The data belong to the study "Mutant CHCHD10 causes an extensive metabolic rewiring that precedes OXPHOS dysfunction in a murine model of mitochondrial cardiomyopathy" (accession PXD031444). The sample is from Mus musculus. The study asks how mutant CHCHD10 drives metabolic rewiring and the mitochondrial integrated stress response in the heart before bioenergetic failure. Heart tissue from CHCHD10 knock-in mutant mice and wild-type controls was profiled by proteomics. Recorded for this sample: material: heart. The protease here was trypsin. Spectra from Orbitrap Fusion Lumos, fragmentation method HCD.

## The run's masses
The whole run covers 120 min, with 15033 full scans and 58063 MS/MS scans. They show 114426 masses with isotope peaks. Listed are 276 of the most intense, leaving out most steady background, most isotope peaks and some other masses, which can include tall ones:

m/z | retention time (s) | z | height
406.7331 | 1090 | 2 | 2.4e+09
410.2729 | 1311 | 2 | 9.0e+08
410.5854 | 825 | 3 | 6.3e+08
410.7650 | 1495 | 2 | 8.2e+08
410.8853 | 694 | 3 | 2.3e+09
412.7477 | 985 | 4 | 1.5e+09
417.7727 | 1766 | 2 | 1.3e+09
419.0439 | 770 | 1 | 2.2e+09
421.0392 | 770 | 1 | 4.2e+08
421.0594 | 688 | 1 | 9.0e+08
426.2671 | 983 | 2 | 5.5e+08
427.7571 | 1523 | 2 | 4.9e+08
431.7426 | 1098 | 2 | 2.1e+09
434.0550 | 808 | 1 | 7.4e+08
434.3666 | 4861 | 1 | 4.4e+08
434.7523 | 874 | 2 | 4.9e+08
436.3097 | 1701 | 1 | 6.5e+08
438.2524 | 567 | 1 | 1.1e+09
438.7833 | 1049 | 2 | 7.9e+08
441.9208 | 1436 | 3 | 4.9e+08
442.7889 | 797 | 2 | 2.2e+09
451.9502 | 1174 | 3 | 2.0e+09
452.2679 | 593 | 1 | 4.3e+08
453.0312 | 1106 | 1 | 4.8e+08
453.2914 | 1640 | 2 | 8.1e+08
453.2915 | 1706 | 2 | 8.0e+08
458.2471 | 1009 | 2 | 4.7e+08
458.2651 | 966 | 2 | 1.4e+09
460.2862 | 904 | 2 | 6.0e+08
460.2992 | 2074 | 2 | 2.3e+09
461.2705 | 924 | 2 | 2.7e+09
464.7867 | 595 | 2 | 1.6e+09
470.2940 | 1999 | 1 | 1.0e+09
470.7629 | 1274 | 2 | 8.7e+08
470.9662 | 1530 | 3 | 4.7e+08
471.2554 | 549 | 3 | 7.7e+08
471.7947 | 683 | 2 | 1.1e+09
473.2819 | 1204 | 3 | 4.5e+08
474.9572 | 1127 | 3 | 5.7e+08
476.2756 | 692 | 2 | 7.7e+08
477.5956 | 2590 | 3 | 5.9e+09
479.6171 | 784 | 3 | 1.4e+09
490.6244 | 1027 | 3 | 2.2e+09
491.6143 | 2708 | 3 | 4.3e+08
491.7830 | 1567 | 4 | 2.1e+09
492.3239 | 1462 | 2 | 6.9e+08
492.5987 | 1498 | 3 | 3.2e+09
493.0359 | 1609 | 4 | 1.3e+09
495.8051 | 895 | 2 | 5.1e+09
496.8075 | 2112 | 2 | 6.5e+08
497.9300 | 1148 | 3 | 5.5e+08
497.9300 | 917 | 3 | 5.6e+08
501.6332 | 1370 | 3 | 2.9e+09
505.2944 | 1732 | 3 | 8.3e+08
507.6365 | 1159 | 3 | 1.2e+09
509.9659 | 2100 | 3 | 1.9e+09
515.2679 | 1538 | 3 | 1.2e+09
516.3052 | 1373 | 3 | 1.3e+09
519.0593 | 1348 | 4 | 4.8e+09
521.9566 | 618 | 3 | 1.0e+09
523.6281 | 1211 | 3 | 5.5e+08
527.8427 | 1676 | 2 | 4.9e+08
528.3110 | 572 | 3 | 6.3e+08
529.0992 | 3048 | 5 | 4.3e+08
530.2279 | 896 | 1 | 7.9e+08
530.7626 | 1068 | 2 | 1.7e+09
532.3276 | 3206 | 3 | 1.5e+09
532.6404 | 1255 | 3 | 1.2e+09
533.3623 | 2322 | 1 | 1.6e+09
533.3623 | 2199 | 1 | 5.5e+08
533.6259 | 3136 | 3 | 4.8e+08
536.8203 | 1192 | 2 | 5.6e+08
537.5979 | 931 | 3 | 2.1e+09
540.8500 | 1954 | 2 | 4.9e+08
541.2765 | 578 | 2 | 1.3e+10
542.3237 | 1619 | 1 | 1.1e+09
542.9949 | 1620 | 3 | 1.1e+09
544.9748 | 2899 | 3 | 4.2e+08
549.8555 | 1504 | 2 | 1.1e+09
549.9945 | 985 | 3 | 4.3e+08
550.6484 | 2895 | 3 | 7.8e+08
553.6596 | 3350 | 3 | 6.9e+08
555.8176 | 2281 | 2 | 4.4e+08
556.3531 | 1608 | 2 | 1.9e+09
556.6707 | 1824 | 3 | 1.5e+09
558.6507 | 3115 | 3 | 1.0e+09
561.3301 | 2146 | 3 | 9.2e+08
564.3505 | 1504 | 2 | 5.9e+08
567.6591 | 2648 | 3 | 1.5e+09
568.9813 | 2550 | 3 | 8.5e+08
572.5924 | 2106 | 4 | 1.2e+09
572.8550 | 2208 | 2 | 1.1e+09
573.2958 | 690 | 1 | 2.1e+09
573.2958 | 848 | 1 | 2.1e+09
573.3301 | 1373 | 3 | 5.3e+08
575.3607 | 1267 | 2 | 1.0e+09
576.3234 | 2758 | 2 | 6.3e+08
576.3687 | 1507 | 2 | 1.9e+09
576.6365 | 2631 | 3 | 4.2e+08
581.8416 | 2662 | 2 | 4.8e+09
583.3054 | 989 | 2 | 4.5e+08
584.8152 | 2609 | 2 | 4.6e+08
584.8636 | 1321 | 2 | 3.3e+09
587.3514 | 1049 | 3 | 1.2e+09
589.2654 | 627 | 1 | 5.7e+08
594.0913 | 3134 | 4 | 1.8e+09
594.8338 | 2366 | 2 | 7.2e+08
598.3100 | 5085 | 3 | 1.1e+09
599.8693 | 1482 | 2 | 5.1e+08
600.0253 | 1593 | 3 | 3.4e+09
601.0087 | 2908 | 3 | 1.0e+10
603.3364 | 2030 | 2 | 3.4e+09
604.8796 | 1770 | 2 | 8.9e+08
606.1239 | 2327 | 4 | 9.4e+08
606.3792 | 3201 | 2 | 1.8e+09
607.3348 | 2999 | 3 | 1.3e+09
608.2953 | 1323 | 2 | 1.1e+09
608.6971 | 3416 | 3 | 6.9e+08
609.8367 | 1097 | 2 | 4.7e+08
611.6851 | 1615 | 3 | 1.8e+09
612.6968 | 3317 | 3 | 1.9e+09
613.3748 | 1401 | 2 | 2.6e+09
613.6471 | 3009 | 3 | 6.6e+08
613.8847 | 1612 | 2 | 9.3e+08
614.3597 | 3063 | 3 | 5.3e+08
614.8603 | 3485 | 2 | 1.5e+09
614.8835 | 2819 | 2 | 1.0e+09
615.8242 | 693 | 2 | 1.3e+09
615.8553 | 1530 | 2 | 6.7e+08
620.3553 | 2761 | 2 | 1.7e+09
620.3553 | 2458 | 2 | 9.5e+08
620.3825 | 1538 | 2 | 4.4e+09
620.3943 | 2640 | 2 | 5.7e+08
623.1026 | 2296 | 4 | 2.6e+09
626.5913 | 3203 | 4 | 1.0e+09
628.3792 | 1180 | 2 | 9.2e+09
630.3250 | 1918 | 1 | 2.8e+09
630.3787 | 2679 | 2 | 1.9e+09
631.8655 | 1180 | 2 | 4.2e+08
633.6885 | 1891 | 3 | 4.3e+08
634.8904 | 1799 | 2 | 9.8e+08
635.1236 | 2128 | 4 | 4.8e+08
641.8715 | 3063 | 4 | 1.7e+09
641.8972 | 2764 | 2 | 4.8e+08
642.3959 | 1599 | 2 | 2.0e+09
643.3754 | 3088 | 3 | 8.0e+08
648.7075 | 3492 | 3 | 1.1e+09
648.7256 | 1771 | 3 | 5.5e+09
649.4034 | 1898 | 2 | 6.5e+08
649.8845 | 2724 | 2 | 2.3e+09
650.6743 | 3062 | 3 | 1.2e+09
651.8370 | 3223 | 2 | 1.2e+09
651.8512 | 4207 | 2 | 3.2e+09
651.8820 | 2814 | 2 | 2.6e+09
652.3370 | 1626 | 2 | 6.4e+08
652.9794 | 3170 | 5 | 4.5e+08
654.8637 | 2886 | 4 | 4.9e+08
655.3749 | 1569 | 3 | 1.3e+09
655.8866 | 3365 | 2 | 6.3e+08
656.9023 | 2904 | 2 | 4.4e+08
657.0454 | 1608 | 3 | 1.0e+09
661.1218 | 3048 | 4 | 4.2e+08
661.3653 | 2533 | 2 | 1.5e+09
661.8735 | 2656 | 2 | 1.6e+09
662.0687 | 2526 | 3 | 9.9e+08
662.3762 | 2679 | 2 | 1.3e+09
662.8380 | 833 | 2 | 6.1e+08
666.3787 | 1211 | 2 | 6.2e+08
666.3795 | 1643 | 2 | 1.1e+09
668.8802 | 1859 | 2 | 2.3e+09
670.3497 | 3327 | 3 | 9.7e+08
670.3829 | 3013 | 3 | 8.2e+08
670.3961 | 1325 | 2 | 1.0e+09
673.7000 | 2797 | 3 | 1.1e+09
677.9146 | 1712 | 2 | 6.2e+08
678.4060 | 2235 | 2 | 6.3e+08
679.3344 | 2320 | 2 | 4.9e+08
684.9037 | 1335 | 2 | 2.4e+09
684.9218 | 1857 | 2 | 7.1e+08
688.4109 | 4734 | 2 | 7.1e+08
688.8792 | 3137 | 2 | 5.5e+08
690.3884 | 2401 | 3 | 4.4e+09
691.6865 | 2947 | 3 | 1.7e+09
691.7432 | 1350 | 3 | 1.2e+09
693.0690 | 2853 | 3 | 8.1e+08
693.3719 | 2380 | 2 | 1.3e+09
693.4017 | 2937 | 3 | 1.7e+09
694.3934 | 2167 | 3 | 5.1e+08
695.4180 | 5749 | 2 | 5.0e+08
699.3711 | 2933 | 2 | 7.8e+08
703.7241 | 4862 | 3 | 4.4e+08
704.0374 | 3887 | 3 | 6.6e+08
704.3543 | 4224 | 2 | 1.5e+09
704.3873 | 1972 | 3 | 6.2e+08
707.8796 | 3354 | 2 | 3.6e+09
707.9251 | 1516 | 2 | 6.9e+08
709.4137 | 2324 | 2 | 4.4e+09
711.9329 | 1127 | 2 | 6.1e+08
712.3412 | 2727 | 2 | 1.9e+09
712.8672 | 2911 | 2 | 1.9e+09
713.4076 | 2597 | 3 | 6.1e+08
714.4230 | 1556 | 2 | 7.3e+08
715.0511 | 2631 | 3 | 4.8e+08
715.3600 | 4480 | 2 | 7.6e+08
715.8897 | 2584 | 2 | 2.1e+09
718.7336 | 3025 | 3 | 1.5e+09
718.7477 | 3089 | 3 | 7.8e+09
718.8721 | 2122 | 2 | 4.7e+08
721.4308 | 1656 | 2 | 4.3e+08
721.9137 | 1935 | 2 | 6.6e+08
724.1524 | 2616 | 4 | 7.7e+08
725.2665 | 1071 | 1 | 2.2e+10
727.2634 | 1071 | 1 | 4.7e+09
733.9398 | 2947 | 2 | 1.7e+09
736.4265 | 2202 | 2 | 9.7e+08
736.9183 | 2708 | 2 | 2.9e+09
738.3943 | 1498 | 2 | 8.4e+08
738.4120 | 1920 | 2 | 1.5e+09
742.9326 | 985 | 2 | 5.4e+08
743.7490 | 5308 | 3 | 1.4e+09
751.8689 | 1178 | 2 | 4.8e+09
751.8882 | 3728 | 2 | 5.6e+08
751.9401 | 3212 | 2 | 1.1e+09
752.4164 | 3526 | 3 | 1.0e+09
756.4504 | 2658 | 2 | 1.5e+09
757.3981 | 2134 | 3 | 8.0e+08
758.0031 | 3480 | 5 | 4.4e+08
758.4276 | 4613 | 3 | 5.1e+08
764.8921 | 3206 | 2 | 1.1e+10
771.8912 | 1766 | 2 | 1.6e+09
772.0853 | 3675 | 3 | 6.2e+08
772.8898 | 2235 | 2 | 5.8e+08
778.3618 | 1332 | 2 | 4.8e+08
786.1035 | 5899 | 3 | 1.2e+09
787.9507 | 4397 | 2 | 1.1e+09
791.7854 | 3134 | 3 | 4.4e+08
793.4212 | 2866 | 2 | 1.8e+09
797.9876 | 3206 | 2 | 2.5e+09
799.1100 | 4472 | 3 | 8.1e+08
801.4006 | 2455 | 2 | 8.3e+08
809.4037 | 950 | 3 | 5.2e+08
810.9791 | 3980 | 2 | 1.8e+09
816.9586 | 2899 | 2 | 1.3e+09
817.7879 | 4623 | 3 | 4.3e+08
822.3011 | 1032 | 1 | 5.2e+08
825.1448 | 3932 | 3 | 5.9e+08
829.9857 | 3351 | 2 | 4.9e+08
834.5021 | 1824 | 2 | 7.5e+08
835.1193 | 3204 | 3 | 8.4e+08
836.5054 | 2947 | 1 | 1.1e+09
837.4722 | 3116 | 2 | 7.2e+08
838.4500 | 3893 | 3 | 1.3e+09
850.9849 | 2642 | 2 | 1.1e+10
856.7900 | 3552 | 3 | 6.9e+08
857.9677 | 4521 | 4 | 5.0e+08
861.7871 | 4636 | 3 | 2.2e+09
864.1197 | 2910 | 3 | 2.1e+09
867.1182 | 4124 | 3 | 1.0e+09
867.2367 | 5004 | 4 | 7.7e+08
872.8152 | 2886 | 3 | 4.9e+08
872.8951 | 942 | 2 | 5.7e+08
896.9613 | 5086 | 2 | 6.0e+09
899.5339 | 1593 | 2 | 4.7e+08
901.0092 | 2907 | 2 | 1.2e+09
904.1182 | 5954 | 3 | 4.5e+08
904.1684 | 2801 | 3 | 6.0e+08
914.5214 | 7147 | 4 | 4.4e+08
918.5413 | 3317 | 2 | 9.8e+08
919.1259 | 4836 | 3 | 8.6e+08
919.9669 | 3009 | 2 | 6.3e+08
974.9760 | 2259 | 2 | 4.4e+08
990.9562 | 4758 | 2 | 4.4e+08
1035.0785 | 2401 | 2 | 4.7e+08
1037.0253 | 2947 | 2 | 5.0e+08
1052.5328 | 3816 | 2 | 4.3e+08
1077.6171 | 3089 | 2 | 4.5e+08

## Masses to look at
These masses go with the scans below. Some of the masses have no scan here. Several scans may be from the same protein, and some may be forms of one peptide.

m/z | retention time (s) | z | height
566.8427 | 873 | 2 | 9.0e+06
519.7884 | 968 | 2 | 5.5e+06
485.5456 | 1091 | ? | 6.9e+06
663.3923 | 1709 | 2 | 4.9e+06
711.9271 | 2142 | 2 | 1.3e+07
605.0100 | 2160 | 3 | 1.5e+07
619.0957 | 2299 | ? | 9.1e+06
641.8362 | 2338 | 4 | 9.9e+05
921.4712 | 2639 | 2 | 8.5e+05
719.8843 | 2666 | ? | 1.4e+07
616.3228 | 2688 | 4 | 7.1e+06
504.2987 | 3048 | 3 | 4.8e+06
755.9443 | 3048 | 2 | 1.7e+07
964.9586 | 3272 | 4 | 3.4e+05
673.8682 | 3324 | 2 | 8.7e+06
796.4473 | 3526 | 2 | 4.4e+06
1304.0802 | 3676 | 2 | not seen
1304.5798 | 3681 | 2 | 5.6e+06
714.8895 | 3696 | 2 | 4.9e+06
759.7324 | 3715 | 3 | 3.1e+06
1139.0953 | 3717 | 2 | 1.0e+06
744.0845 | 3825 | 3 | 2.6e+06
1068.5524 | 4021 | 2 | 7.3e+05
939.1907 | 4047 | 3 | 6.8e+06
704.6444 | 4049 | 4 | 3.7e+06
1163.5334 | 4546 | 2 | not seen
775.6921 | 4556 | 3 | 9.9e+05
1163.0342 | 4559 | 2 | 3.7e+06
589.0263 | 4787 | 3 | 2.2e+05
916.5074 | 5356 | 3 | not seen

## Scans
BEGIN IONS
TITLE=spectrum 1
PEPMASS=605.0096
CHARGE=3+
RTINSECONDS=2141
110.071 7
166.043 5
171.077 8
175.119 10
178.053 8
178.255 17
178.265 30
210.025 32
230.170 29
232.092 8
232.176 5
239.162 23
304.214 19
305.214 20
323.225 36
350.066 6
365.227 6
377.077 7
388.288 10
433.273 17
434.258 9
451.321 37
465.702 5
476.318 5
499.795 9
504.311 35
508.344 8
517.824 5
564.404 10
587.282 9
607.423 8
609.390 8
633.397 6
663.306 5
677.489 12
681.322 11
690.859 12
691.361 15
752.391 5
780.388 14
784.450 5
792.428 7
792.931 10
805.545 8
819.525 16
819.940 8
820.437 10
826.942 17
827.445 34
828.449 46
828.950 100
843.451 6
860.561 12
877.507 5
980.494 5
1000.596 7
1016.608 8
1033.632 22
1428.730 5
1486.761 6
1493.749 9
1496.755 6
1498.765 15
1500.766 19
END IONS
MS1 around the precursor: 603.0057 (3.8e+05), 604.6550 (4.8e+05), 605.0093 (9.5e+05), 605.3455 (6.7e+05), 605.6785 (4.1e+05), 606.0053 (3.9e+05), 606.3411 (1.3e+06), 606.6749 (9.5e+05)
Putative peptide: (tmtpro)-EC(cam)SVPTLDRK(tmtpro) - 90%
Ion assignments:
* 304.214 = y(2)^2+
* 305.214 = intact tag
* 434.258 = b(1)
* 451.321 = y(1)
* 607.423 = y(2)
* 663.306 = b(3)-H2O
* 681.322 = b(3)
* 752.391 = a(4)
* 780.388 = b(4)
* 1016.608 = y(6)-NH3
* 1033.632 = y(6)

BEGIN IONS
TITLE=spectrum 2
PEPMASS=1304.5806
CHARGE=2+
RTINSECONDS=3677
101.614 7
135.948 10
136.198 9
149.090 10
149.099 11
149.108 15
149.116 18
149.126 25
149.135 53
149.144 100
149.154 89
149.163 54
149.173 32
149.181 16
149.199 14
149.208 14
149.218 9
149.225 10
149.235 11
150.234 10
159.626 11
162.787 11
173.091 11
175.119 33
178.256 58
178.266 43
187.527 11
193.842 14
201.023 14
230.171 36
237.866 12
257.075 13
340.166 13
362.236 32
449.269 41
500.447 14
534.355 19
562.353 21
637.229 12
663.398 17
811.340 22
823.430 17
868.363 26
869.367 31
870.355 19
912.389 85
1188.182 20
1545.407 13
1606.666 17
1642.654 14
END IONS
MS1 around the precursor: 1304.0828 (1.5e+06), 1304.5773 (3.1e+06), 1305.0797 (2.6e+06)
Putative peptide: (tmtpro)-GSITC(cam)TYYGWSDTPSC(cam)YER with an M+1 precursor - 90%
Ion assignments:
* 175.119 = y(1)
* 362.236 = b(1)
* 449.269 = b(2)
* 534.355 = a(3)
* 562.353 = b(3)
* 637.229 = int(PSC(cam)YE)
* 663.398 = b(4)
* 811.340 = y(6)
* 823.430 = b(5)
* 912.389 = y(7)

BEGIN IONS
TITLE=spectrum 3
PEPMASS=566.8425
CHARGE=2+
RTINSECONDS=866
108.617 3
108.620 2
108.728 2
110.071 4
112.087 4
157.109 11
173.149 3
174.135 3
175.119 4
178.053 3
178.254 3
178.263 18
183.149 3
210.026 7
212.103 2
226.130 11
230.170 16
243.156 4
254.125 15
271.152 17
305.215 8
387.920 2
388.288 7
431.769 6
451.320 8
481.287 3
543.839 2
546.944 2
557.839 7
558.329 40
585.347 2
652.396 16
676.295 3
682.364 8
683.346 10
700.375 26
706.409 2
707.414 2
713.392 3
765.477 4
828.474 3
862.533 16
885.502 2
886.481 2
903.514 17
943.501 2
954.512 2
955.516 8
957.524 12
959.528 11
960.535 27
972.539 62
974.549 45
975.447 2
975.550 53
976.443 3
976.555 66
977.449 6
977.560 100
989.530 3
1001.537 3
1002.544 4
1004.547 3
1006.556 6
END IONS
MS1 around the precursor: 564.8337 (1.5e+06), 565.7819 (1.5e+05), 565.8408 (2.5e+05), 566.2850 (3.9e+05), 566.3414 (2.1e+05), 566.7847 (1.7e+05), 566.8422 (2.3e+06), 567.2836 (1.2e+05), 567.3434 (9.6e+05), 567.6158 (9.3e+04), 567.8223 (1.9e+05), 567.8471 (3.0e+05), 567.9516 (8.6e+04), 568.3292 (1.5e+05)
Putative peptide: RNPLSNK(tmtpro) - 90%
Ion assignments:
* 112.087 = imm. R-NH3
* 243.156 = a(2)
* 254.125 = b(2)-NH3
* 271.152 = b(2)
* 305.215 = intact tag
* 431.769 = y(5)^2+
* 451.320 = y(1)
* 481.287 = b(4)
* 557.839 = prec-H2O^2+
* 558.329 = prec-NH3^2+
* 652.396 = y(3)
* 682.364 = b(6)
* 765.477 = y(4)
* 862.533 = y(5)

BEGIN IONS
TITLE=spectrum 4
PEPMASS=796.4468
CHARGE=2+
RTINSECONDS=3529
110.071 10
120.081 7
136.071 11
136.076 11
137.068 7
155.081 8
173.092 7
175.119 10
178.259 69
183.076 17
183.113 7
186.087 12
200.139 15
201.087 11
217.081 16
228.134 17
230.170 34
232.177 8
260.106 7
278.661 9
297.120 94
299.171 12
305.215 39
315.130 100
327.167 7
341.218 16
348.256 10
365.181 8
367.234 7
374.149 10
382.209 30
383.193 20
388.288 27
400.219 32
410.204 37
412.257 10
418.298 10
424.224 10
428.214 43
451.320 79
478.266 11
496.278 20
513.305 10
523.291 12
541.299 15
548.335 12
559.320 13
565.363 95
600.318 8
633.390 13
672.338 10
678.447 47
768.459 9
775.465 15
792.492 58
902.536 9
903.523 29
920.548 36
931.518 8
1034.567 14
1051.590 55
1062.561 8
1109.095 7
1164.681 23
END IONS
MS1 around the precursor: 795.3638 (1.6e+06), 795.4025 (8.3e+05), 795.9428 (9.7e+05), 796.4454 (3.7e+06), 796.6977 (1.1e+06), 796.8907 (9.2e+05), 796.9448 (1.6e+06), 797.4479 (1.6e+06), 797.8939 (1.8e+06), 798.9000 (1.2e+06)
Putative peptide: EANLLMQNLNK(tmtpro) - 99%
Ion assignments:
* 173.092 = a(2)
* 183.076 = b(2)-H2O
* 186.087 = int(AN)
* 200.139 = int(NL-CO)
* 201.087 = b(2)
* 228.134 = int(NL)
* 260.106 = int(MQ)
* 297.120 = b(3)-H2O
* 299.171 = int(ANL)
* 305.215 = intact tag
* 315.130 = b(3)
* 341.218 = int(NLL)
* 374.149 = int(MQN)
* 400.219 = a(4)
* 410.204 = b(4)-H2O
* 412.257 = int(ANLL)
* 428.214 = b(4)
* 451.320 = y(1)
* 513.305 = a(5)
* 523.291 = b(5)-H2O
* 541.299 = b(5)
* 548.335 = y(2)-NH3
* 565.363 = y(2)
* 672.338 = b(6)
* 678.447 = y(3)
* 775.465 = y(4)-NH3
* 792.492 = y(4)
* 903.523 = y(5)-NH3
* 920.548 = y(5)
* 1034.567 = y(6)-NH3
* 1051.590 = y(6)
* 1164.681 = y(7)

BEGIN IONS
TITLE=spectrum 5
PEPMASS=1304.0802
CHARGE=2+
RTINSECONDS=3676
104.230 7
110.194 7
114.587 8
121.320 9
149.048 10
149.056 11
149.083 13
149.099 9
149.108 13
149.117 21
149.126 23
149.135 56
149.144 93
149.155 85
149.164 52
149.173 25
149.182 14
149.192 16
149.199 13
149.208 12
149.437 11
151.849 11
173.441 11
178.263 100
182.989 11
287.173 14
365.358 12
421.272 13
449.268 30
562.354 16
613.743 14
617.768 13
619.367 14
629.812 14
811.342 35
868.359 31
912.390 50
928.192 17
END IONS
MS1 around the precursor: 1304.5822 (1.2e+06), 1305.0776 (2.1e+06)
Putative peptide: (tmtpro)-GSITC(cam)TYYGWSDTPSC(cam)YER - 60%
Ion assignments:
* 421.272 = a(2)
* 449.268 = b(2)
* 562.354 = b(3)
* 811.342 = y(6)
* 912.390 = y(7)

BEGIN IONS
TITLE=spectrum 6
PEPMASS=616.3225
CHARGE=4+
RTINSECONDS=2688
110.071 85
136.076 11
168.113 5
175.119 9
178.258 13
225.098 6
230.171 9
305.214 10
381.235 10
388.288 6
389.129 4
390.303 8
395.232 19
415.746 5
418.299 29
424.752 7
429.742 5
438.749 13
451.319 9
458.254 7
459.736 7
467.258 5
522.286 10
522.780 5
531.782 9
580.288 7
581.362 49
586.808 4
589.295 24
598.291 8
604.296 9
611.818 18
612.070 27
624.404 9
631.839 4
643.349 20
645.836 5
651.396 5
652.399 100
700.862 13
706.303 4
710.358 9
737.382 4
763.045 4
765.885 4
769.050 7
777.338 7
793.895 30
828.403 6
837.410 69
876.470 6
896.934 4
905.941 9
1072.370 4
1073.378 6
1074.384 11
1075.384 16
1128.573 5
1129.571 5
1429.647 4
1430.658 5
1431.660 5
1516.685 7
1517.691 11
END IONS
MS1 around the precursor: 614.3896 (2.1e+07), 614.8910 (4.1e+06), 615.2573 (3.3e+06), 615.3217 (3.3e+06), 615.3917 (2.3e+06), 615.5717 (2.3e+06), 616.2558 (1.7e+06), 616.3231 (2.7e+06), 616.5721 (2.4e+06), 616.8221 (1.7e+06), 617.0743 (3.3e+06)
Putative peptide: (tmtpro)-IYAHSGEDIEFEC(cam)K(tmtpro)R - 99%
Ion assignments:
* 110.071 = imm. H
* 136.076 = imm. Y
* 175.119 = y(1)
* 225.098 = int(HS)
* 305.214 = intact tag
* 389.129 = int(SGED)
* 390.303 = a(1)
* 395.232 = b(4)^2+
* 418.299 = b(1)
* 429.742 = b(5)-H2O^2+
* 438.749 = b(5)^2+
* 458.254 = b(6)-H2O^2+
* 467.258 = b(6)^2+
* 522.286 = y(5)^2+
* 522.780 = b(7)-H2O^2+
* 531.782 = b(7)^2+
* 580.288 = b(8)-H2O^2+
* 581.362 = b(2)
* 586.808 = y(6)^2+
* 589.295 = b(8)^2+
* 604.296 = y(12)^3+
* 611.818 = prec-H2O^4+
* 612.070 = prec-NH3^4+
* 624.404 = a(3)
* 643.349 = y(7)^2+
* 645.836 = b(9)^2+
* 652.399 = b(3)
* 700.862 = y(8)^2+
* 710.358 = b(10)^2+
* 793.895 = y(10)^2+
* 828.403 = y(11)-H2O^2+
* 837.410 = y(11)^2+
* 896.934 = y(12)-H2O^2+
* 905.941 = y(12)^2+

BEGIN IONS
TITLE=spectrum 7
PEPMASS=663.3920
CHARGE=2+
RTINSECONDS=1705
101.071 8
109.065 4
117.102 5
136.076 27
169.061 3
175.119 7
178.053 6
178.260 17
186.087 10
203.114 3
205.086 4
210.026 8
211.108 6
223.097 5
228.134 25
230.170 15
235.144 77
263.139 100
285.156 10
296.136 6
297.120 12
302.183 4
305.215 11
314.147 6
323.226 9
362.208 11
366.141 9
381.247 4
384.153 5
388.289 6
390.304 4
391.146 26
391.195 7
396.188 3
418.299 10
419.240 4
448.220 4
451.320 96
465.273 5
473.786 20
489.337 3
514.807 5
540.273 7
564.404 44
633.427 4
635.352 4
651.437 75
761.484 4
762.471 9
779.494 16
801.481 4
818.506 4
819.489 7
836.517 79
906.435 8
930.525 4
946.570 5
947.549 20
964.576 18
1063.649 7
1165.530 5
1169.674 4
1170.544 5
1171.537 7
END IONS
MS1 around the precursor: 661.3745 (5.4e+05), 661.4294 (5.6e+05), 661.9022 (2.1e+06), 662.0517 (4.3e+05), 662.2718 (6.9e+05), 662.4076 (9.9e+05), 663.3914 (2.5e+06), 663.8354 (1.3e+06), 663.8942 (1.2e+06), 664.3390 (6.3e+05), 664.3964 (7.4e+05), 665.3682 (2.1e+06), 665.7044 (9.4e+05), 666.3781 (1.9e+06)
Putative peptide: VYVQGQSLK(tmtpro) - 99%
Ion assignments:
* 101.071 = imm. Q
* 136.076 = imm. Y
* 186.087 = int(QG)
* 228.134 = int(VQ)
* 235.144 = a(2)
* 263.139 = b(2)
* 285.156 = int(VQG)
* 305.215 = intact tag
* 314.147 = int(QGQ)
* 362.208 = b(3)
* 381.247 = y(4)-H2O^2+
* 391.195 = int(YVQ)
* 448.220 = int(YVQG)
* 451.320 = y(1)
* 473.786 = y(6)-H2O^2+
* 564.404 = y(2)
* 633.427 = y(3)-H2O
* 651.437 = y(3)
* 761.484 = y(4)-H2O
* 762.471 = y(4)-NH3
* 779.494 = y(4)
* 818.506 = y(5)-H2O
* 819.489 = y(5)-NH3
* 836.517 = y(5)
* 946.570 = y(6)-H2O
* 947.549 = y(6)-NH3
* 964.576 = y(6)
* 1063.649 = y(7)

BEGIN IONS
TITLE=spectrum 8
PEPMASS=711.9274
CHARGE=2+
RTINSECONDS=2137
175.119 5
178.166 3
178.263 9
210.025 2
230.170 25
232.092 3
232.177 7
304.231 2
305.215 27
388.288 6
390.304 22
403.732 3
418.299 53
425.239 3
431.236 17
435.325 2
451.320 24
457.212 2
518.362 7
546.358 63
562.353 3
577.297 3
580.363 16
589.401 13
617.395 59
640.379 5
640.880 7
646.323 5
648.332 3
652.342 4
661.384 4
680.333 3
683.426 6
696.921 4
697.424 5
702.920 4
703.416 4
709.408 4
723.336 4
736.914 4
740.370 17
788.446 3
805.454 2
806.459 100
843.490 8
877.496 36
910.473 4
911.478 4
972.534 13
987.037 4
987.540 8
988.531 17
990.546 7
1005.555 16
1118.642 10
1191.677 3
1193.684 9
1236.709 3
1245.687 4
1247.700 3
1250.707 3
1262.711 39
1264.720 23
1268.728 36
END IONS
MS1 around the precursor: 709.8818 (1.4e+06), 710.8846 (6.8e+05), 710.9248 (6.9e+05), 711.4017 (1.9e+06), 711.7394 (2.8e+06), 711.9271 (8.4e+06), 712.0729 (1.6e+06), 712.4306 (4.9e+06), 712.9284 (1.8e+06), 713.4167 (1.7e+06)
Putative peptide: (tmtpro)-LQAPEEK(tmtpro) - 99%
Ion assignments:
* 305.215 = intact tag
* 390.304 = a(1)
* 403.732 = y(4)^2+
* 418.299 = b(1)
* 451.320 = y(1)
* 518.362 = a(2)
* 546.358 = b(2)
* 562.353 = y(2)-H2O
* 580.363 = y(2)
* 589.401 = a(3)
* 617.395 = b(3)
* 697.424 = b(4)-NH3
* 702.920 = prec-H2O^2+
* 703.416 = prec-NH3^2+
* 709.408 = y(3)
* 788.446 = y(4)-H2O
* 806.459 = y(4)
* 843.490 = b(5)
* 877.496 = y(5)
* 972.534 = b(6)
* 987.540 = y(6)-H2O
* 988.531 = y(6)-NH3
* 1005.555 = y(6)

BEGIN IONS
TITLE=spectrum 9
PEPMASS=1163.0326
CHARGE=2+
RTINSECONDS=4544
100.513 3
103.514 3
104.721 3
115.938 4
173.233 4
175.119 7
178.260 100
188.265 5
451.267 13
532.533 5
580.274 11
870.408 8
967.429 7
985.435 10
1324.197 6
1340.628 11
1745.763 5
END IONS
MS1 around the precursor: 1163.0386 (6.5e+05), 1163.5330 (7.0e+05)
Putative peptide: (tmtpro)-C(cam)DNGFSPPSGYSWDYLR - 90%
Ion assignments:
* 175.119 = y(1)
* 451.267 = y(3)
* 580.274 = b(2)
* 967.429 = b(6)-H2O
* 985.435 = b(6)
* 1340.628 = y(11)

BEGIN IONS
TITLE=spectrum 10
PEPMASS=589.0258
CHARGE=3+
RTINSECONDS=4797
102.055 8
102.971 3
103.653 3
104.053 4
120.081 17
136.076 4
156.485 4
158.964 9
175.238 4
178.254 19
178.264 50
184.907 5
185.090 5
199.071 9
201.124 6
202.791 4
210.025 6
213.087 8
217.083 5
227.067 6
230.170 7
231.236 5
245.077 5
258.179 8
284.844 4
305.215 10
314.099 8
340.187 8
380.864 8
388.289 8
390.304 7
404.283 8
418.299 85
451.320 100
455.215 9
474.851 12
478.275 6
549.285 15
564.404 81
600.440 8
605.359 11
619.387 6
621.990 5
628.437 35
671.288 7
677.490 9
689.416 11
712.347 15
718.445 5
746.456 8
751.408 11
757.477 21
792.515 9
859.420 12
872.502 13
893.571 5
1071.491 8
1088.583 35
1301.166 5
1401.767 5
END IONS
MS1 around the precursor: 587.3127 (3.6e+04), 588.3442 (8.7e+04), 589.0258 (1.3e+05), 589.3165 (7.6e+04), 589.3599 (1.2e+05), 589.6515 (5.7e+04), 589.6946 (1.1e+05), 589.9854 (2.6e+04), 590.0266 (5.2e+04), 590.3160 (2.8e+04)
Putative peptide: (tmtpro)-LPLEDTDIIK(tmtpro) - 99%
Ion assignments:
* 102.055 = imm. E
* 199.071 = int(DT-H2O)
* 217.083 = int(DT)
* 227.067 = int(ED-H2O)
* 245.077 = int(ED)
* 305.215 = intact tag
* 340.187 = int(PLE)
* 390.304 = a(1)
* 418.299 = b(1)
* 451.320 = y(1)
* 455.215 = int(PLED)
* 564.404 = y(2)
* 600.440 = a(3)
* 628.437 = b(3)
* 671.288 = int(PLEDTD)
* 677.490 = y(3)
* 757.477 = b(4)
* 792.515 = y(4)
* 872.502 = b(5)
* 893.571 = y(5)
* 1088.583 = b(7)

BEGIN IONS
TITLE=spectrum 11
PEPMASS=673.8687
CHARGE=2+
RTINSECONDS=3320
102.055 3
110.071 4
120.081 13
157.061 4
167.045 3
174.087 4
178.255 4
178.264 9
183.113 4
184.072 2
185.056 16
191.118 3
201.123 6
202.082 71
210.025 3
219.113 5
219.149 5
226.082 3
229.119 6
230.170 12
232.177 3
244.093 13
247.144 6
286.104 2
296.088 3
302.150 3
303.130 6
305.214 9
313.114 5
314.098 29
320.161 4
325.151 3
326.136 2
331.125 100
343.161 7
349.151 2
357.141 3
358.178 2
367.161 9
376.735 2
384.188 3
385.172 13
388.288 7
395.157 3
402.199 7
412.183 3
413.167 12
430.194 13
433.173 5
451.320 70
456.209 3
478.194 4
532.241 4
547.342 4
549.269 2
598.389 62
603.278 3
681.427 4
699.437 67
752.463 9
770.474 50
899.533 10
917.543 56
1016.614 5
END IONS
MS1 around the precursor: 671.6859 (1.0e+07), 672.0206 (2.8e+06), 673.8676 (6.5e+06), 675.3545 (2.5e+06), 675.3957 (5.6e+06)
Putative peptide: SNEVFATFK(tmtpro) - 99%
Ion assignments:
* 102.055 = imm. E
* 120.081 = imm. F
* 174.087 = a(2)
* 184.072 = b(2)-H2O
* 185.056 = b(2)-NH3
* 191.118 = int(FA-CO)
* 201.123 = int(EV-CO)
* 202.082 = b(2)
* 219.113 = int(FA)
* 219.149 = int(VF-CO)
* 226.082 = int(NE-H2O)
* 229.119 = int(EV)
* 244.093 = int(NE)
* 247.144 = int(VF)
* 302.150 = int(FAT-H2O)
* 303.130 = a(3)
* 305.214 = intact tag
* 313.114 = b(3)-H2O
* 314.098 = b(3)-NH3
* 320.161 = int(FAT)
* 325.151 = int(NEV-H2O)
* 331.125 = b(3)
* 343.161 = int(NEV)
* 376.735 = y(4)-H2O^2+
* 402.199 = a(4)
* 412.183 = b(4)-H2O
* 413.167 = b(4)-NH3
* 430.194 = b(4)
* 451.320 = y(1)
* 598.389 = y(2)
* 681.427 = y(3)-H2O
* 699.437 = y(3)
* 752.463 = y(4)-H2O
* 770.474 = y(4)
* 899.533 = y(5)-H2O
* 917.543 = y(5)
* 1016.614 = y(6)

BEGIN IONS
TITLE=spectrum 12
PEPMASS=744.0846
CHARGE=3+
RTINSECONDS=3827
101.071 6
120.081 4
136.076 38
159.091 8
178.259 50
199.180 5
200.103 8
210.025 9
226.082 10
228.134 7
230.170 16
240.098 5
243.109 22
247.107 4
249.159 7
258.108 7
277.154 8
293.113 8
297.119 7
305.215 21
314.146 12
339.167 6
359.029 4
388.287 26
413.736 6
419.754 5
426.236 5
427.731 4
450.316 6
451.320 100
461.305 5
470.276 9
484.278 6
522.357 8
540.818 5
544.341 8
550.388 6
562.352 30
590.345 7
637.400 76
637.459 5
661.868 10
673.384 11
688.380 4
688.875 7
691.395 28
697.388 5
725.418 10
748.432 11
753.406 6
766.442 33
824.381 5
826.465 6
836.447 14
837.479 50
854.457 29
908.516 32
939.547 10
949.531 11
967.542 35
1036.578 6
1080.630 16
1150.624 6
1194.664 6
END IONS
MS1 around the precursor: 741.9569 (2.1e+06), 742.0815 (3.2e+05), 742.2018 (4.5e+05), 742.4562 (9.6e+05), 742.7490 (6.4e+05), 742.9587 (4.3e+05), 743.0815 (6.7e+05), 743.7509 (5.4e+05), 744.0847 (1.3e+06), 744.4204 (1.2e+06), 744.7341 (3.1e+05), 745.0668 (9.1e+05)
Putative peptide: EK(tmtpro)EYLLNQAAEWK(tmtpro) - 99%
Ion assignments:
* 101.071 = imm. Q
* 136.076 = imm. Y
* 159.091 = imm. W
* 200.103 = int(QA)
* 228.134 = int(LN)
* 243.109 = int(NQ)
* 249.159 = int(YL-CO)
* 277.154 = int(YL)
* 293.113 = int(EY)
* 305.215 = intact tag
* 314.146 = int(NQA)
* 427.731 = b(4)^2+
* 451.320 = y(1)
* 484.278 = b(5)^2+
* 540.818 = b(6)^2+
* 544.341 = b(2)-H2O
* 562.352 = b(2)
* 637.400 = y(2)
* 661.868 = b(8)^2+
* 673.384 = b(3)-H2O
* 688.380 = b(9)-H2O^2+
* 688.875 = b(9)-NH3^2+
* 691.395 = b(3)
* 697.388 = b(9)^2+
* 725.418 = int(K(tmtpro)EY)
* 748.432 = y(3)-H2O
* 766.442 = y(3)
* 826.465 = a(4)
* 836.447 = b(4)-H2O
* 837.479 = y(4)
* 854.457 = b(4)
* 908.516 = y(5)
* 939.547 = a(5)
* 949.531 = b(5)-H2O
* 967.542 = b(5)
* 1036.578 = y(6)
* 1080.630 = b(6)
* 1150.624 = y(7)
* 1194.664 = b(7)

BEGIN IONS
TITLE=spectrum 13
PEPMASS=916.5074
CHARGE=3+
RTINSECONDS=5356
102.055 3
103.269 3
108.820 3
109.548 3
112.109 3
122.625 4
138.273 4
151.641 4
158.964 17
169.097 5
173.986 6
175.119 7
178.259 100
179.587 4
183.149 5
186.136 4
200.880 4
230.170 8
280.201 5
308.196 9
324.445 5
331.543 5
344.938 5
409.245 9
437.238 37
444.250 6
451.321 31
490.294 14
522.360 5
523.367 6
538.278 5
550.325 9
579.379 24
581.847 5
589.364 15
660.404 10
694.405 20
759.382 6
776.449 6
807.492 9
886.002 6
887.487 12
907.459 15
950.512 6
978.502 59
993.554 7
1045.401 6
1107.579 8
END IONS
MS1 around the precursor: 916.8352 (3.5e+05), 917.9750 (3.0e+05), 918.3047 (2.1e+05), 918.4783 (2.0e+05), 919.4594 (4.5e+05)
Putative peptide: (tmtpro)-GQVASC(cam)APPLEILNGEIN(deam)GAK(tmtpro) - 99%
Ion assignments:
* 102.055 = imm. E
* 308.196 = int(PPL)
* 437.238 = int(PPLE)
* 451.321 = y(1)
* 490.294 = b(2)
* 522.360 = y(2)
* 550.325 = int(PPLEI)
* 579.379 = y(3)
* 589.364 = b(3)
* 660.404 = b(4)
* 694.405 = y(4)
* 807.492 = y(5)
* 907.459 = b(6)
* 950.512 = a(7)
* 978.502 = b(7)
* 993.554 = y(7)

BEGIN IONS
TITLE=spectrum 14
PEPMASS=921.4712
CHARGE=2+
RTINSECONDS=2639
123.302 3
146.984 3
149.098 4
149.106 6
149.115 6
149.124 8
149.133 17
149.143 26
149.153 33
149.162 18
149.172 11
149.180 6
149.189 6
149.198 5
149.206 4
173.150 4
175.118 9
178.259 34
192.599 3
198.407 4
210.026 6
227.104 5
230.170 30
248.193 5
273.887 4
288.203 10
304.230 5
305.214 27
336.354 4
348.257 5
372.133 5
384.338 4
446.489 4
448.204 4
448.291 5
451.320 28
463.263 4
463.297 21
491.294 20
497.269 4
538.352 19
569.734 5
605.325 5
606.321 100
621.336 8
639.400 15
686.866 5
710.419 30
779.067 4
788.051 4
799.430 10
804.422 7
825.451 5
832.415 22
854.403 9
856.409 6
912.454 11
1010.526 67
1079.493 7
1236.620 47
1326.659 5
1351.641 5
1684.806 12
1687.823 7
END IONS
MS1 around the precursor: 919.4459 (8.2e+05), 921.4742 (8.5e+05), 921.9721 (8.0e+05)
Putative peptide: (tmtpro)-WDPEPNC(cam)TSK(tmtpro) - 99%
Ion assignments:
* 227.104 = int(PE)
* 305.214 = intact tag
* 372.133 = int(PNC(cam))
* 451.320 = y(1)
* 463.297 = a(1)
* 491.294 = b(1)
* 538.352 = y(2)
* 606.321 = b(2)
* 639.400 = y(3)
* 799.430 = y(4)
* 804.422 = a(4)
* 832.415 = b(4)
* 1010.526 = y(6)
* 1236.620 = y(8)
* 1351.641 = y(9)

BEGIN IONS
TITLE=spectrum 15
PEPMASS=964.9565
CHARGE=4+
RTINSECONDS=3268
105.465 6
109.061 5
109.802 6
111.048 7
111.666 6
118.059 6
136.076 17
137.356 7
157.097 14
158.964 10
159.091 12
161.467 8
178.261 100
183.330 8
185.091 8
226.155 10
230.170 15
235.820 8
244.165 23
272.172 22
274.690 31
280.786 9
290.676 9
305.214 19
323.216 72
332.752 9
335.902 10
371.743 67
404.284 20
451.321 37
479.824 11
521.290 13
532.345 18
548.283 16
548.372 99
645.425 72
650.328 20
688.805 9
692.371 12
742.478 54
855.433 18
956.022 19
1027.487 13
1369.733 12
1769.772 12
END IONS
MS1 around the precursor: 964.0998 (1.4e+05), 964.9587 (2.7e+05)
Putative peptide: (tmtpro)-VQC(cam)YNGYSLQNGQDTM(ox)TC(cam)TENGWSPPPK(tmtpro) - 90%
Ion assignments:
* 136.076 = imm. Y
* 157.097 = int(SP-CO)
* 159.091 = imm. W
* 185.091 = int(SP)
* 274.690 = y(2)^2+
* 305.214 = intact tag
* 323.216 = y(3)^2+
* 371.743 = y(4)^2+
* 404.284 = b(1)
* 451.321 = y(1)
* 532.345 = b(2)
* 548.372 = y(2)
* 645.425 = y(3)
* 692.371 = b(3)
* 742.478 = y(4)
* 855.433 = b(4)

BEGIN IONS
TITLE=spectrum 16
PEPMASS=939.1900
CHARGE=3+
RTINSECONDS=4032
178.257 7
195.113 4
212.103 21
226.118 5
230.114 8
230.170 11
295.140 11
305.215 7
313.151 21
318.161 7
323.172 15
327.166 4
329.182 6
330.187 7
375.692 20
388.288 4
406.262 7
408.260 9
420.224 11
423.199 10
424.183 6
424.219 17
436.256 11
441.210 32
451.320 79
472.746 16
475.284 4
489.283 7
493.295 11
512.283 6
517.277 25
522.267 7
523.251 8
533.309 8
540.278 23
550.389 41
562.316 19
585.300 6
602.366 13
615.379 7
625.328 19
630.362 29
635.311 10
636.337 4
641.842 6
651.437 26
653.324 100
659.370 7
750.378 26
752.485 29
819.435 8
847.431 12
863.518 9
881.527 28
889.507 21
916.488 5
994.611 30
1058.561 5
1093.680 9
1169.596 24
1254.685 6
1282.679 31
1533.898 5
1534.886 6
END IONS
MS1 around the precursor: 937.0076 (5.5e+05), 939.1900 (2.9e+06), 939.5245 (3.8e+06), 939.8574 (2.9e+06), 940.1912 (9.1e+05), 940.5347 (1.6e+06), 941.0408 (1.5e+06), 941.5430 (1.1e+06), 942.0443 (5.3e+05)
Putative peptide: (tmtpro)-TSC(cam)PPPPQIPNTQVIETTVK(tmtpro) - 99%
Ion assignments:
* 195.113 = int(PP)
* 212.103 = int(PN)
* 226.118 = int(PQ)
* 230.114 = int(TQ)
* 295.140 = int(PNT-H2O)
* 305.215 = intact tag
* 313.151 = int(PNT)
* 323.172 = int(PPQ)
* 329.182 = int(TQV)
* 406.262 = b(1)
* 420.224 = int(PPPQ)
* 436.256 = int(PPQI)
* 441.210 = int(PNTQ)
* 451.320 = y(1)
* 475.284 = b(2)-H2O
* 493.295 = b(2)
* 517.277 = int(PPPPQ)
* 533.309 = int(PPPQI)
* 540.278 = int(PNTQV)
* 550.389 = y(2)
* 602.366 = y(8)-H2O^2+
* 625.328 = a(3)
* 630.362 = int(PPPPQI)
* 635.311 = b(3)-H2O
* 651.437 = y(3)
* 653.324 = b(3)
* 750.378 = b(4)
* 752.485 = y(4)
* 819.435 = a(5)
* 847.431 = b(5)
* 863.518 = y(5)-H2O
* 881.527 = y(5)
* 994.611 = y(6)
* 1093.680 = y(7)
* 1169.596 = b(8)
* 1254.685 = a(9)
* 1282.679 = b(9)

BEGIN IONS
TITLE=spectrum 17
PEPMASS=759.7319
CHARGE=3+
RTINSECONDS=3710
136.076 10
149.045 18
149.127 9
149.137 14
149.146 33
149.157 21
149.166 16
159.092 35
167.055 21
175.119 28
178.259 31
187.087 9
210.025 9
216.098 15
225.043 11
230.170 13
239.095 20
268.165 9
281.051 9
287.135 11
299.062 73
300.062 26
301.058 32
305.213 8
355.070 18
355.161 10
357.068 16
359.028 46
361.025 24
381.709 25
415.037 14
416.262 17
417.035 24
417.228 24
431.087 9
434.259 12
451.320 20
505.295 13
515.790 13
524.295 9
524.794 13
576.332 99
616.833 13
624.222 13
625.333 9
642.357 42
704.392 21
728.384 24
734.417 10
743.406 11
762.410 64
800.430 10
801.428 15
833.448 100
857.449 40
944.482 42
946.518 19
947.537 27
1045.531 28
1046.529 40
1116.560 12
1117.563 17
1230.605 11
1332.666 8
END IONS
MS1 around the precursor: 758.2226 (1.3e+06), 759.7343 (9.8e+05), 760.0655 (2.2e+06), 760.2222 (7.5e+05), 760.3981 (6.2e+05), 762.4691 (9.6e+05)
Putative peptide: (tmtpro)-EAAWAITNATSGGTPEQIR - 99%
Ion assignments:
* 159.092 = imm. W
* 175.119 = y(1)
* 216.098 = int(TN)
* 287.135 = int(TNA)
* 305.213 = intact tag
* 355.161 = int(PEQ)
* 416.262 = y(3)
* 434.259 = b(1)
* 505.295 = b(2)
* 576.332 = b(3)
* 625.333 = y(5)-NH3
* 642.357 = y(5)
* 734.417 = a(4)
* 743.406 = y(6)
* 762.410 = b(4)
* 800.430 = y(7)
* 833.448 = b(5)
* 857.449 = y(8)
* 944.482 = y(9)
* 1045.531 = y(10)
* 1116.560 = y(11)
* 1117.563 = y(11) 13C
* 1230.605 = y(12)

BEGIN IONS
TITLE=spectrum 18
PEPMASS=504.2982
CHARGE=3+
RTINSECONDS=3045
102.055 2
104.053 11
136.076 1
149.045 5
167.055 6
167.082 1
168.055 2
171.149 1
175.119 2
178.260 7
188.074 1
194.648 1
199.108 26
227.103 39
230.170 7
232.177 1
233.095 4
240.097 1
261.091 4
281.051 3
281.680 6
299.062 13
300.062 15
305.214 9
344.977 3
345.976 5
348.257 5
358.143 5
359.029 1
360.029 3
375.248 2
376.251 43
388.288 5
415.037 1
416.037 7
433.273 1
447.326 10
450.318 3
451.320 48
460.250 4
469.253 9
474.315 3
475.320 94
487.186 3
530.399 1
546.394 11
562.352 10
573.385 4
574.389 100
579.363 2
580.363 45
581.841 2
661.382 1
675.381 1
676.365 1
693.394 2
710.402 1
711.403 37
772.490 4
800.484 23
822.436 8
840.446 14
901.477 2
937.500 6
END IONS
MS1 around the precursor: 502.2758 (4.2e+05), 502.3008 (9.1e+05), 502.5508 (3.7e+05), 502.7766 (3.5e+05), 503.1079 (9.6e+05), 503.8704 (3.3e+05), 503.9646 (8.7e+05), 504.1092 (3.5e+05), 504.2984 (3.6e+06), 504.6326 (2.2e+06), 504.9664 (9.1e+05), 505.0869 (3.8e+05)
Putative peptide: (tmtpro)-AVVPEMEK(tmtpro) - 99%
Ion assignments:
* 102.055 = imm. E
* 104.053 = imm. M
* 199.108 = int(PE-CO)
* 227.103 = int(PE)
* 233.095 = int(EM-CO)
* 261.091 = int(EM)
* 281.680 = y(2)-H2O^2+
* 305.214 = intact tag
* 348.257 = a(1)
* 358.143 = int(PEM)
* 376.251 = b(1)
* 447.326 = a(2)
* 451.320 = y(1)
* 460.250 = y(5)-H2O^2+
* 469.253 = y(5)^2+
* 475.320 = b(2)
* 487.186 = int(PEME)
* 546.394 = a(3)
* 562.352 = y(2)-H2O
* 574.389 = b(3)
* 580.363 = y(2)
* 693.394 = y(3)-H2O
* 711.403 = y(3)
* 772.490 = a(5)
* 800.484 = b(5)
* 822.436 = y(4)-H2O
* 840.446 = y(4)
* 937.500 = y(5)

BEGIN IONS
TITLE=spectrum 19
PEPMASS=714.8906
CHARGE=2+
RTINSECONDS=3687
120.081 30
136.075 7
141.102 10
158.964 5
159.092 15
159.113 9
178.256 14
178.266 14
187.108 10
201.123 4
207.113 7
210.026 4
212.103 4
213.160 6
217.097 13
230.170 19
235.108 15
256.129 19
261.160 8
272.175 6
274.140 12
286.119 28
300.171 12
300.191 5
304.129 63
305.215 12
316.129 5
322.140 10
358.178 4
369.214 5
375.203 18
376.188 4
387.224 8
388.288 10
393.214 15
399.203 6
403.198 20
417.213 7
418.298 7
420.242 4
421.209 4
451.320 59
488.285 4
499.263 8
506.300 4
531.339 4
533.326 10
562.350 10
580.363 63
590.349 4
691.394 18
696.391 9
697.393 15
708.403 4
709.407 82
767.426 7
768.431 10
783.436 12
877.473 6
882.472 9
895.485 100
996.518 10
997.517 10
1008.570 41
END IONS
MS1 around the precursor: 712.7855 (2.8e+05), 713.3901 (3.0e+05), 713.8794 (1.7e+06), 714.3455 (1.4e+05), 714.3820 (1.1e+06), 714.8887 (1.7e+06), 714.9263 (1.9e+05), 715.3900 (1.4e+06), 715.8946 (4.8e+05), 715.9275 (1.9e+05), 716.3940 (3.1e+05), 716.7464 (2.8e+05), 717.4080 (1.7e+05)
Putative peptide: FSSVLWEEK(tmtpro) - 99%
Ion assignments:
* 120.081 = imm. F
* 159.092 = imm. W
* 159.113 = int(SV-CO)
* 187.108 = int(SV)
* 207.113 = a(2)
* 213.160 = int(VL)
* 217.097 = b(2)-H2O
* 235.108 = b(2)
* 256.129 = int(SSV-H2O)
* 272.175 = int(LW-CO)
* 274.140 = int(SSV)
* 300.171 = int(LW)
* 300.191 = int(SVL)
* 304.129 = b(3)-H2O
* 305.215 = intact tag
* 316.129 = int(WE)
* 322.140 = b(3)
* 387.224 = int(SSVL)
* 393.214 = a(4)
* 403.198 = b(4)-H2O
* 421.209 = b(4)
* 451.320 = y(1)
* 562.350 = y(2)-H2O
* 580.363 = y(2)
* 691.394 = y(3)-H2O
* 709.407 = y(3)
* 877.473 = y(4)-H2O
* 895.485 = y(4)
* 1008.570 = y(5)

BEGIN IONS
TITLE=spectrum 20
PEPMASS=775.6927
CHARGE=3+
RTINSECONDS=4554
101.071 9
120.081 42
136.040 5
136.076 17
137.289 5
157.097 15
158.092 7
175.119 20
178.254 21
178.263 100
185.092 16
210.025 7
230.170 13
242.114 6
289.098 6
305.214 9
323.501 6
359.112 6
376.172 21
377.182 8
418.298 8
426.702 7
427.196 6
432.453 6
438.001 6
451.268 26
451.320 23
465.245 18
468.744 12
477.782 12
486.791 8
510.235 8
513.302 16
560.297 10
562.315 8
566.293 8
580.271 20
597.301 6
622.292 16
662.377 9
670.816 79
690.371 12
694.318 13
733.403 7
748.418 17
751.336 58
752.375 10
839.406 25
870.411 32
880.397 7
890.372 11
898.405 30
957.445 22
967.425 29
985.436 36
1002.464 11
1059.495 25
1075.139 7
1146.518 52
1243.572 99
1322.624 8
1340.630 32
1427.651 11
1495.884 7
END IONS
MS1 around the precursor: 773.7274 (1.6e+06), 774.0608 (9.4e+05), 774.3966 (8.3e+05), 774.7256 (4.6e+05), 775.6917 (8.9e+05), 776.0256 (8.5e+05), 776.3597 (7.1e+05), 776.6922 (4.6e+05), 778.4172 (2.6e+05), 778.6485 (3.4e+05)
Same neutral mass as scan 9, at another charge and at about the same time. Recurring here: that scan's b(2), b(6), y(1), y(3) and y(11).
Putative peptide: (tmtpro)-C(cam)DNGFSPPSGYSWDYLR - 99%
Ion assignments:
* 120.081 = imm. F
* 136.076 = imm. Y
* 157.097 = int(SP-CO)
* 158.092 = y(1)-NH3
* 175.119 = y(1)
* 185.092 = int(SP)
* 242.114 = int(PSG)
* 305.214 = intact tag
* 451.268 = y(3)
* 465.245 = b(1)
* 566.293 = y(4)
* 580.271 = b(2)
* 622.292 = y(10)^2+
* 670.816 = y(11)^2+
* 694.318 = b(3)
* 751.336 = b(4)
* 752.375 = y(5)
* 839.406 = y(6)
* 870.411 = a(5)
* 880.397 = b(5)-H2O
* 898.405 = b(5)
* 957.445 = a(6)
* 967.425 = b(6)-H2O
* 985.436 = b(6)
* 1002.464 = y(7)
* 1059.495 = y(8)
* 1146.518 = y(9)
* 1243.572 = y(10)
* 1322.624 = y(11)-H2O
* 1340.630 = y(11)
* 1427.651 = y(12)

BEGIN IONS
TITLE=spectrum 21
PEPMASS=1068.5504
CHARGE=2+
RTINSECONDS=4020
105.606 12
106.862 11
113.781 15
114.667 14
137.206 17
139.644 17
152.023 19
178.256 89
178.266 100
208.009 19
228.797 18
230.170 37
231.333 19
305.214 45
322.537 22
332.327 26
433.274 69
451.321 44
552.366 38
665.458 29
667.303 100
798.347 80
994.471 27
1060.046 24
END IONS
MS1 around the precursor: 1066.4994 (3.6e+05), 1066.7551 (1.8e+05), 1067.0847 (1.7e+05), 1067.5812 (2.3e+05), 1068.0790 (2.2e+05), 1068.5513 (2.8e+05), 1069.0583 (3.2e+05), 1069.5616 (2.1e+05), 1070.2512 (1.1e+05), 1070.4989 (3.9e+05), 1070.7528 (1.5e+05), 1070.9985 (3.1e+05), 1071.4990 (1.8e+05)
Putative peptide: (tmtpro)-SC(cam)DMPVFENSITK(tmtpro) - 99%
Ion assignments:
* 305.214 = intact tag
* 451.321 = y(1)
* 552.366 = y(2)
* 665.458 = y(3)
* 667.303 = b(3)
* 798.347 = b(4)
* 994.471 = b(6)
* 1060.046 = prec-NH3^2+

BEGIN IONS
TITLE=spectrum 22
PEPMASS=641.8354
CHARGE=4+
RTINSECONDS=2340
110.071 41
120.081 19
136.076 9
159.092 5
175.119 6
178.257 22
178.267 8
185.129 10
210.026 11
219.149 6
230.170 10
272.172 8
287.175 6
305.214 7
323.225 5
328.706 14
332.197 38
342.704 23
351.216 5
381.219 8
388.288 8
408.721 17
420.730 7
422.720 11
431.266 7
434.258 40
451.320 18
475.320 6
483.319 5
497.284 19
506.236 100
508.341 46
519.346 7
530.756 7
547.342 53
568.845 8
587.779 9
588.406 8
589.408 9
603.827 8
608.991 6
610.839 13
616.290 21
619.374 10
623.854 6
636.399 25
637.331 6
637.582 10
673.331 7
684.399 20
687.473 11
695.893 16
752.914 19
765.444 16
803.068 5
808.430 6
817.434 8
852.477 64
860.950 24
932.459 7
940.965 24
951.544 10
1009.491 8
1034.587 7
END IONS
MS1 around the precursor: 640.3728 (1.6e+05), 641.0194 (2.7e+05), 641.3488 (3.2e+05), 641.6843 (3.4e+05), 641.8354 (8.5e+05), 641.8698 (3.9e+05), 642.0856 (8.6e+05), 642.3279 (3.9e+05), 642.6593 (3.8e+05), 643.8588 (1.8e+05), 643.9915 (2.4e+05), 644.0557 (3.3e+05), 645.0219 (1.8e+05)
Putative peptide: (tmtpro)-EIHC(cam)SENGLWSNEK(tmtpro)PR - 99%
Ion assignments:
* 110.071 = imm. H
* 159.092 = imm. W
* 175.119 = y(1)
* 272.172 = y(2)
* 305.214 = intact tag
* 342.704 = b(3)^2+
* 422.720 = b(4)^2+
* 434.258 = b(1)
* 519.346 = a(2)
* 530.756 = b(6)^2+
* 547.342 = b(2)
* 587.779 = b(7)^2+
* 610.839 = y(7)^2+
* 616.290 = b(8)^2+
* 637.331 = prec-H2O^4+
* 637.582 = prec-NH3^4+
* 673.331 = y(14)^3+
* 684.399 = b(3)
* 695.893 = y(9)^2+
* 752.914 = y(10)^2+
* 808.430 = y(11)-H2O^2+
* 817.434 = y(11)^2+
* 860.950 = y(12)^2+
* 932.459 = y(13)-NH3^2+
* 940.965 = y(13)^2+
* 1009.491 = y(14)^2+
* 1034.587 = y(6)

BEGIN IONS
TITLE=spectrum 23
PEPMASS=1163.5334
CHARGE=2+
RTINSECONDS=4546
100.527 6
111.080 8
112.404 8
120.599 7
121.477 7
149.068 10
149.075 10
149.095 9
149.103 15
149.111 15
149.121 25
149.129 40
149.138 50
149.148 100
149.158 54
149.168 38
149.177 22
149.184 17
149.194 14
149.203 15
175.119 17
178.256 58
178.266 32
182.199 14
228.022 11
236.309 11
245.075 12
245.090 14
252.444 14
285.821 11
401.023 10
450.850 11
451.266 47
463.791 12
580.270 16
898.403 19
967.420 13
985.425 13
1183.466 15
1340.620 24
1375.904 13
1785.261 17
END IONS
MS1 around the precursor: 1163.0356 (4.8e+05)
Putative peptide: (tmtpro)-C(cam)DNGFSPPSGYSWDYLR with an M+1 precursor - 85%
Ion assignments:
* 175.119 = y(1)
* 451.266 = y(3)
* 580.270 = b(2)
* 898.403 = b(5)
* 967.420 = b(6)-H2O
* 985.425 = b(6)
* 1340.620 = y(11)

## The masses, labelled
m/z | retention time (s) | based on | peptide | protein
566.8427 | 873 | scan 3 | RNPLSNK(tmtpro) | Dhrs4
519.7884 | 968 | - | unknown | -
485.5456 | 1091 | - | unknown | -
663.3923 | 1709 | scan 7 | VYVQGQSLK(tmtpro) | Cfh
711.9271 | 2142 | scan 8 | (tmtpro)-LQAPEEK(tmtpro) | Txlnb
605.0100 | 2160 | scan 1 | (tmtpro)-EC(cam)SVPTLDRK(tmtpro) | Cfh
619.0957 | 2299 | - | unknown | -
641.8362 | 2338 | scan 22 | (tmtpro)-EIHC(cam)SENGLWSNEK(tmtpro)PR | Cfh
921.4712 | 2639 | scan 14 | (tmtpro)-WDPEPNC(cam)TSK(tmtpro) | Cfh
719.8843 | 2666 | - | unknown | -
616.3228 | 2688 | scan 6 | (tmtpro)-IYAHSGEDIEFEC(cam)K(tmtpro)R | a variant or close relative of Cfh
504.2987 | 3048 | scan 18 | (tmtpro)-AVVPEMEK(tmtpro) | Dhrs4
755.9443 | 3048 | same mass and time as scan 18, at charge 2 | (tmtpro)-AVVPEMEK(tmtpro) | Dhrs4
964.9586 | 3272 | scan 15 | (tmtpro)-VQC(cam)YNGYSLQNGQDTM(ox)TC(cam)TENGWSPPPK(tmtpro) | Cfh
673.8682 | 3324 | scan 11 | SNEVFATFK(tmtpro) | Txlnb
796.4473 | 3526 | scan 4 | EANLLMQNLNK(tmtpro) | Txlnb
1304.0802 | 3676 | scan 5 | (tmtpro)-GSITC(cam)TYYGWSDTPSC(cam)YER (uncertain) | Cfh, if the peptide is right
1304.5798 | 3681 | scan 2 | (tmtpro)-GSITC(cam)TYYGWSDTPSC(cam)YER with an M+1 precursor | Cfh
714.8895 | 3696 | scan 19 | FSSVLWEEK(tmtpro) | Dhrs4
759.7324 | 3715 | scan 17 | (tmtpro)-EAAWAITNATSGGTPEQIR | Kpna6
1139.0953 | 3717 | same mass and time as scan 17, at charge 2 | (tmtpro)-EAAWAITNATSGGTPEQIR | Kpna6
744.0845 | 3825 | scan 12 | EK(tmtpro)EYLLNQAAEWK(tmtpro) | Txlnb
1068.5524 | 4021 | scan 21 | (tmtpro)-SC(cam)DMPVFENSITK(tmtpro) | Cfh
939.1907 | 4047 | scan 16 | (tmtpro)-TSC(cam)PPPPQIPNTQVIETTVK(tmtpro) | Cfh
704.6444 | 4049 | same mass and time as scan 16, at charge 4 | (tmtpro)-TSC(cam)PPPPQIPNTQVIETTVK(tmtpro) | Cfh
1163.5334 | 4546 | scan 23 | (tmtpro)-C(cam)DNGFSPPSGYSWDYLR with an M+1 precursor | Cfh
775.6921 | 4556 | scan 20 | (tmtpro)-C(cam)DNGFSPPSGYSWDYLR | Cfh
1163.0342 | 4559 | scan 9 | (tmtpro)-C(cam)DNGFSPPSGYSWDYLR | Cfh
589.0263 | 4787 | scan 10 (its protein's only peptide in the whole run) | (tmtpro)-LPLEDTDIIK(tmtpro) | Arhgef17 (rests on one peptide)
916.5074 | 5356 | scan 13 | (tmtpro)-GQVASC(cam)APPLEILNGEIN(deam)GAK(tmtpro) | Cfh

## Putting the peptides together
- Scans 1, 2, 6, 7, 9, 13, 14, 15, 16, 20, 21, 22 and 23: 11 peptides of Complement factor H (Cfh, P06909) or of its close relatives. Scan 5 may belong here too.
- Scans 3, 18 and 19: 3 peptides of Dehydrogenase/reductase SDR family member 4 (Dhrs4, Q99LB2). These scans cover residues 28-34, 152-159 and 220-228 of its 279 residues.
- Scans 4, 8, 11 and 12: 4 peptides of Beta-taxilin (Txlnb, Q8VBT1). These scans cover residues 147-164, 334-346 and 380-388 of its 685 residues.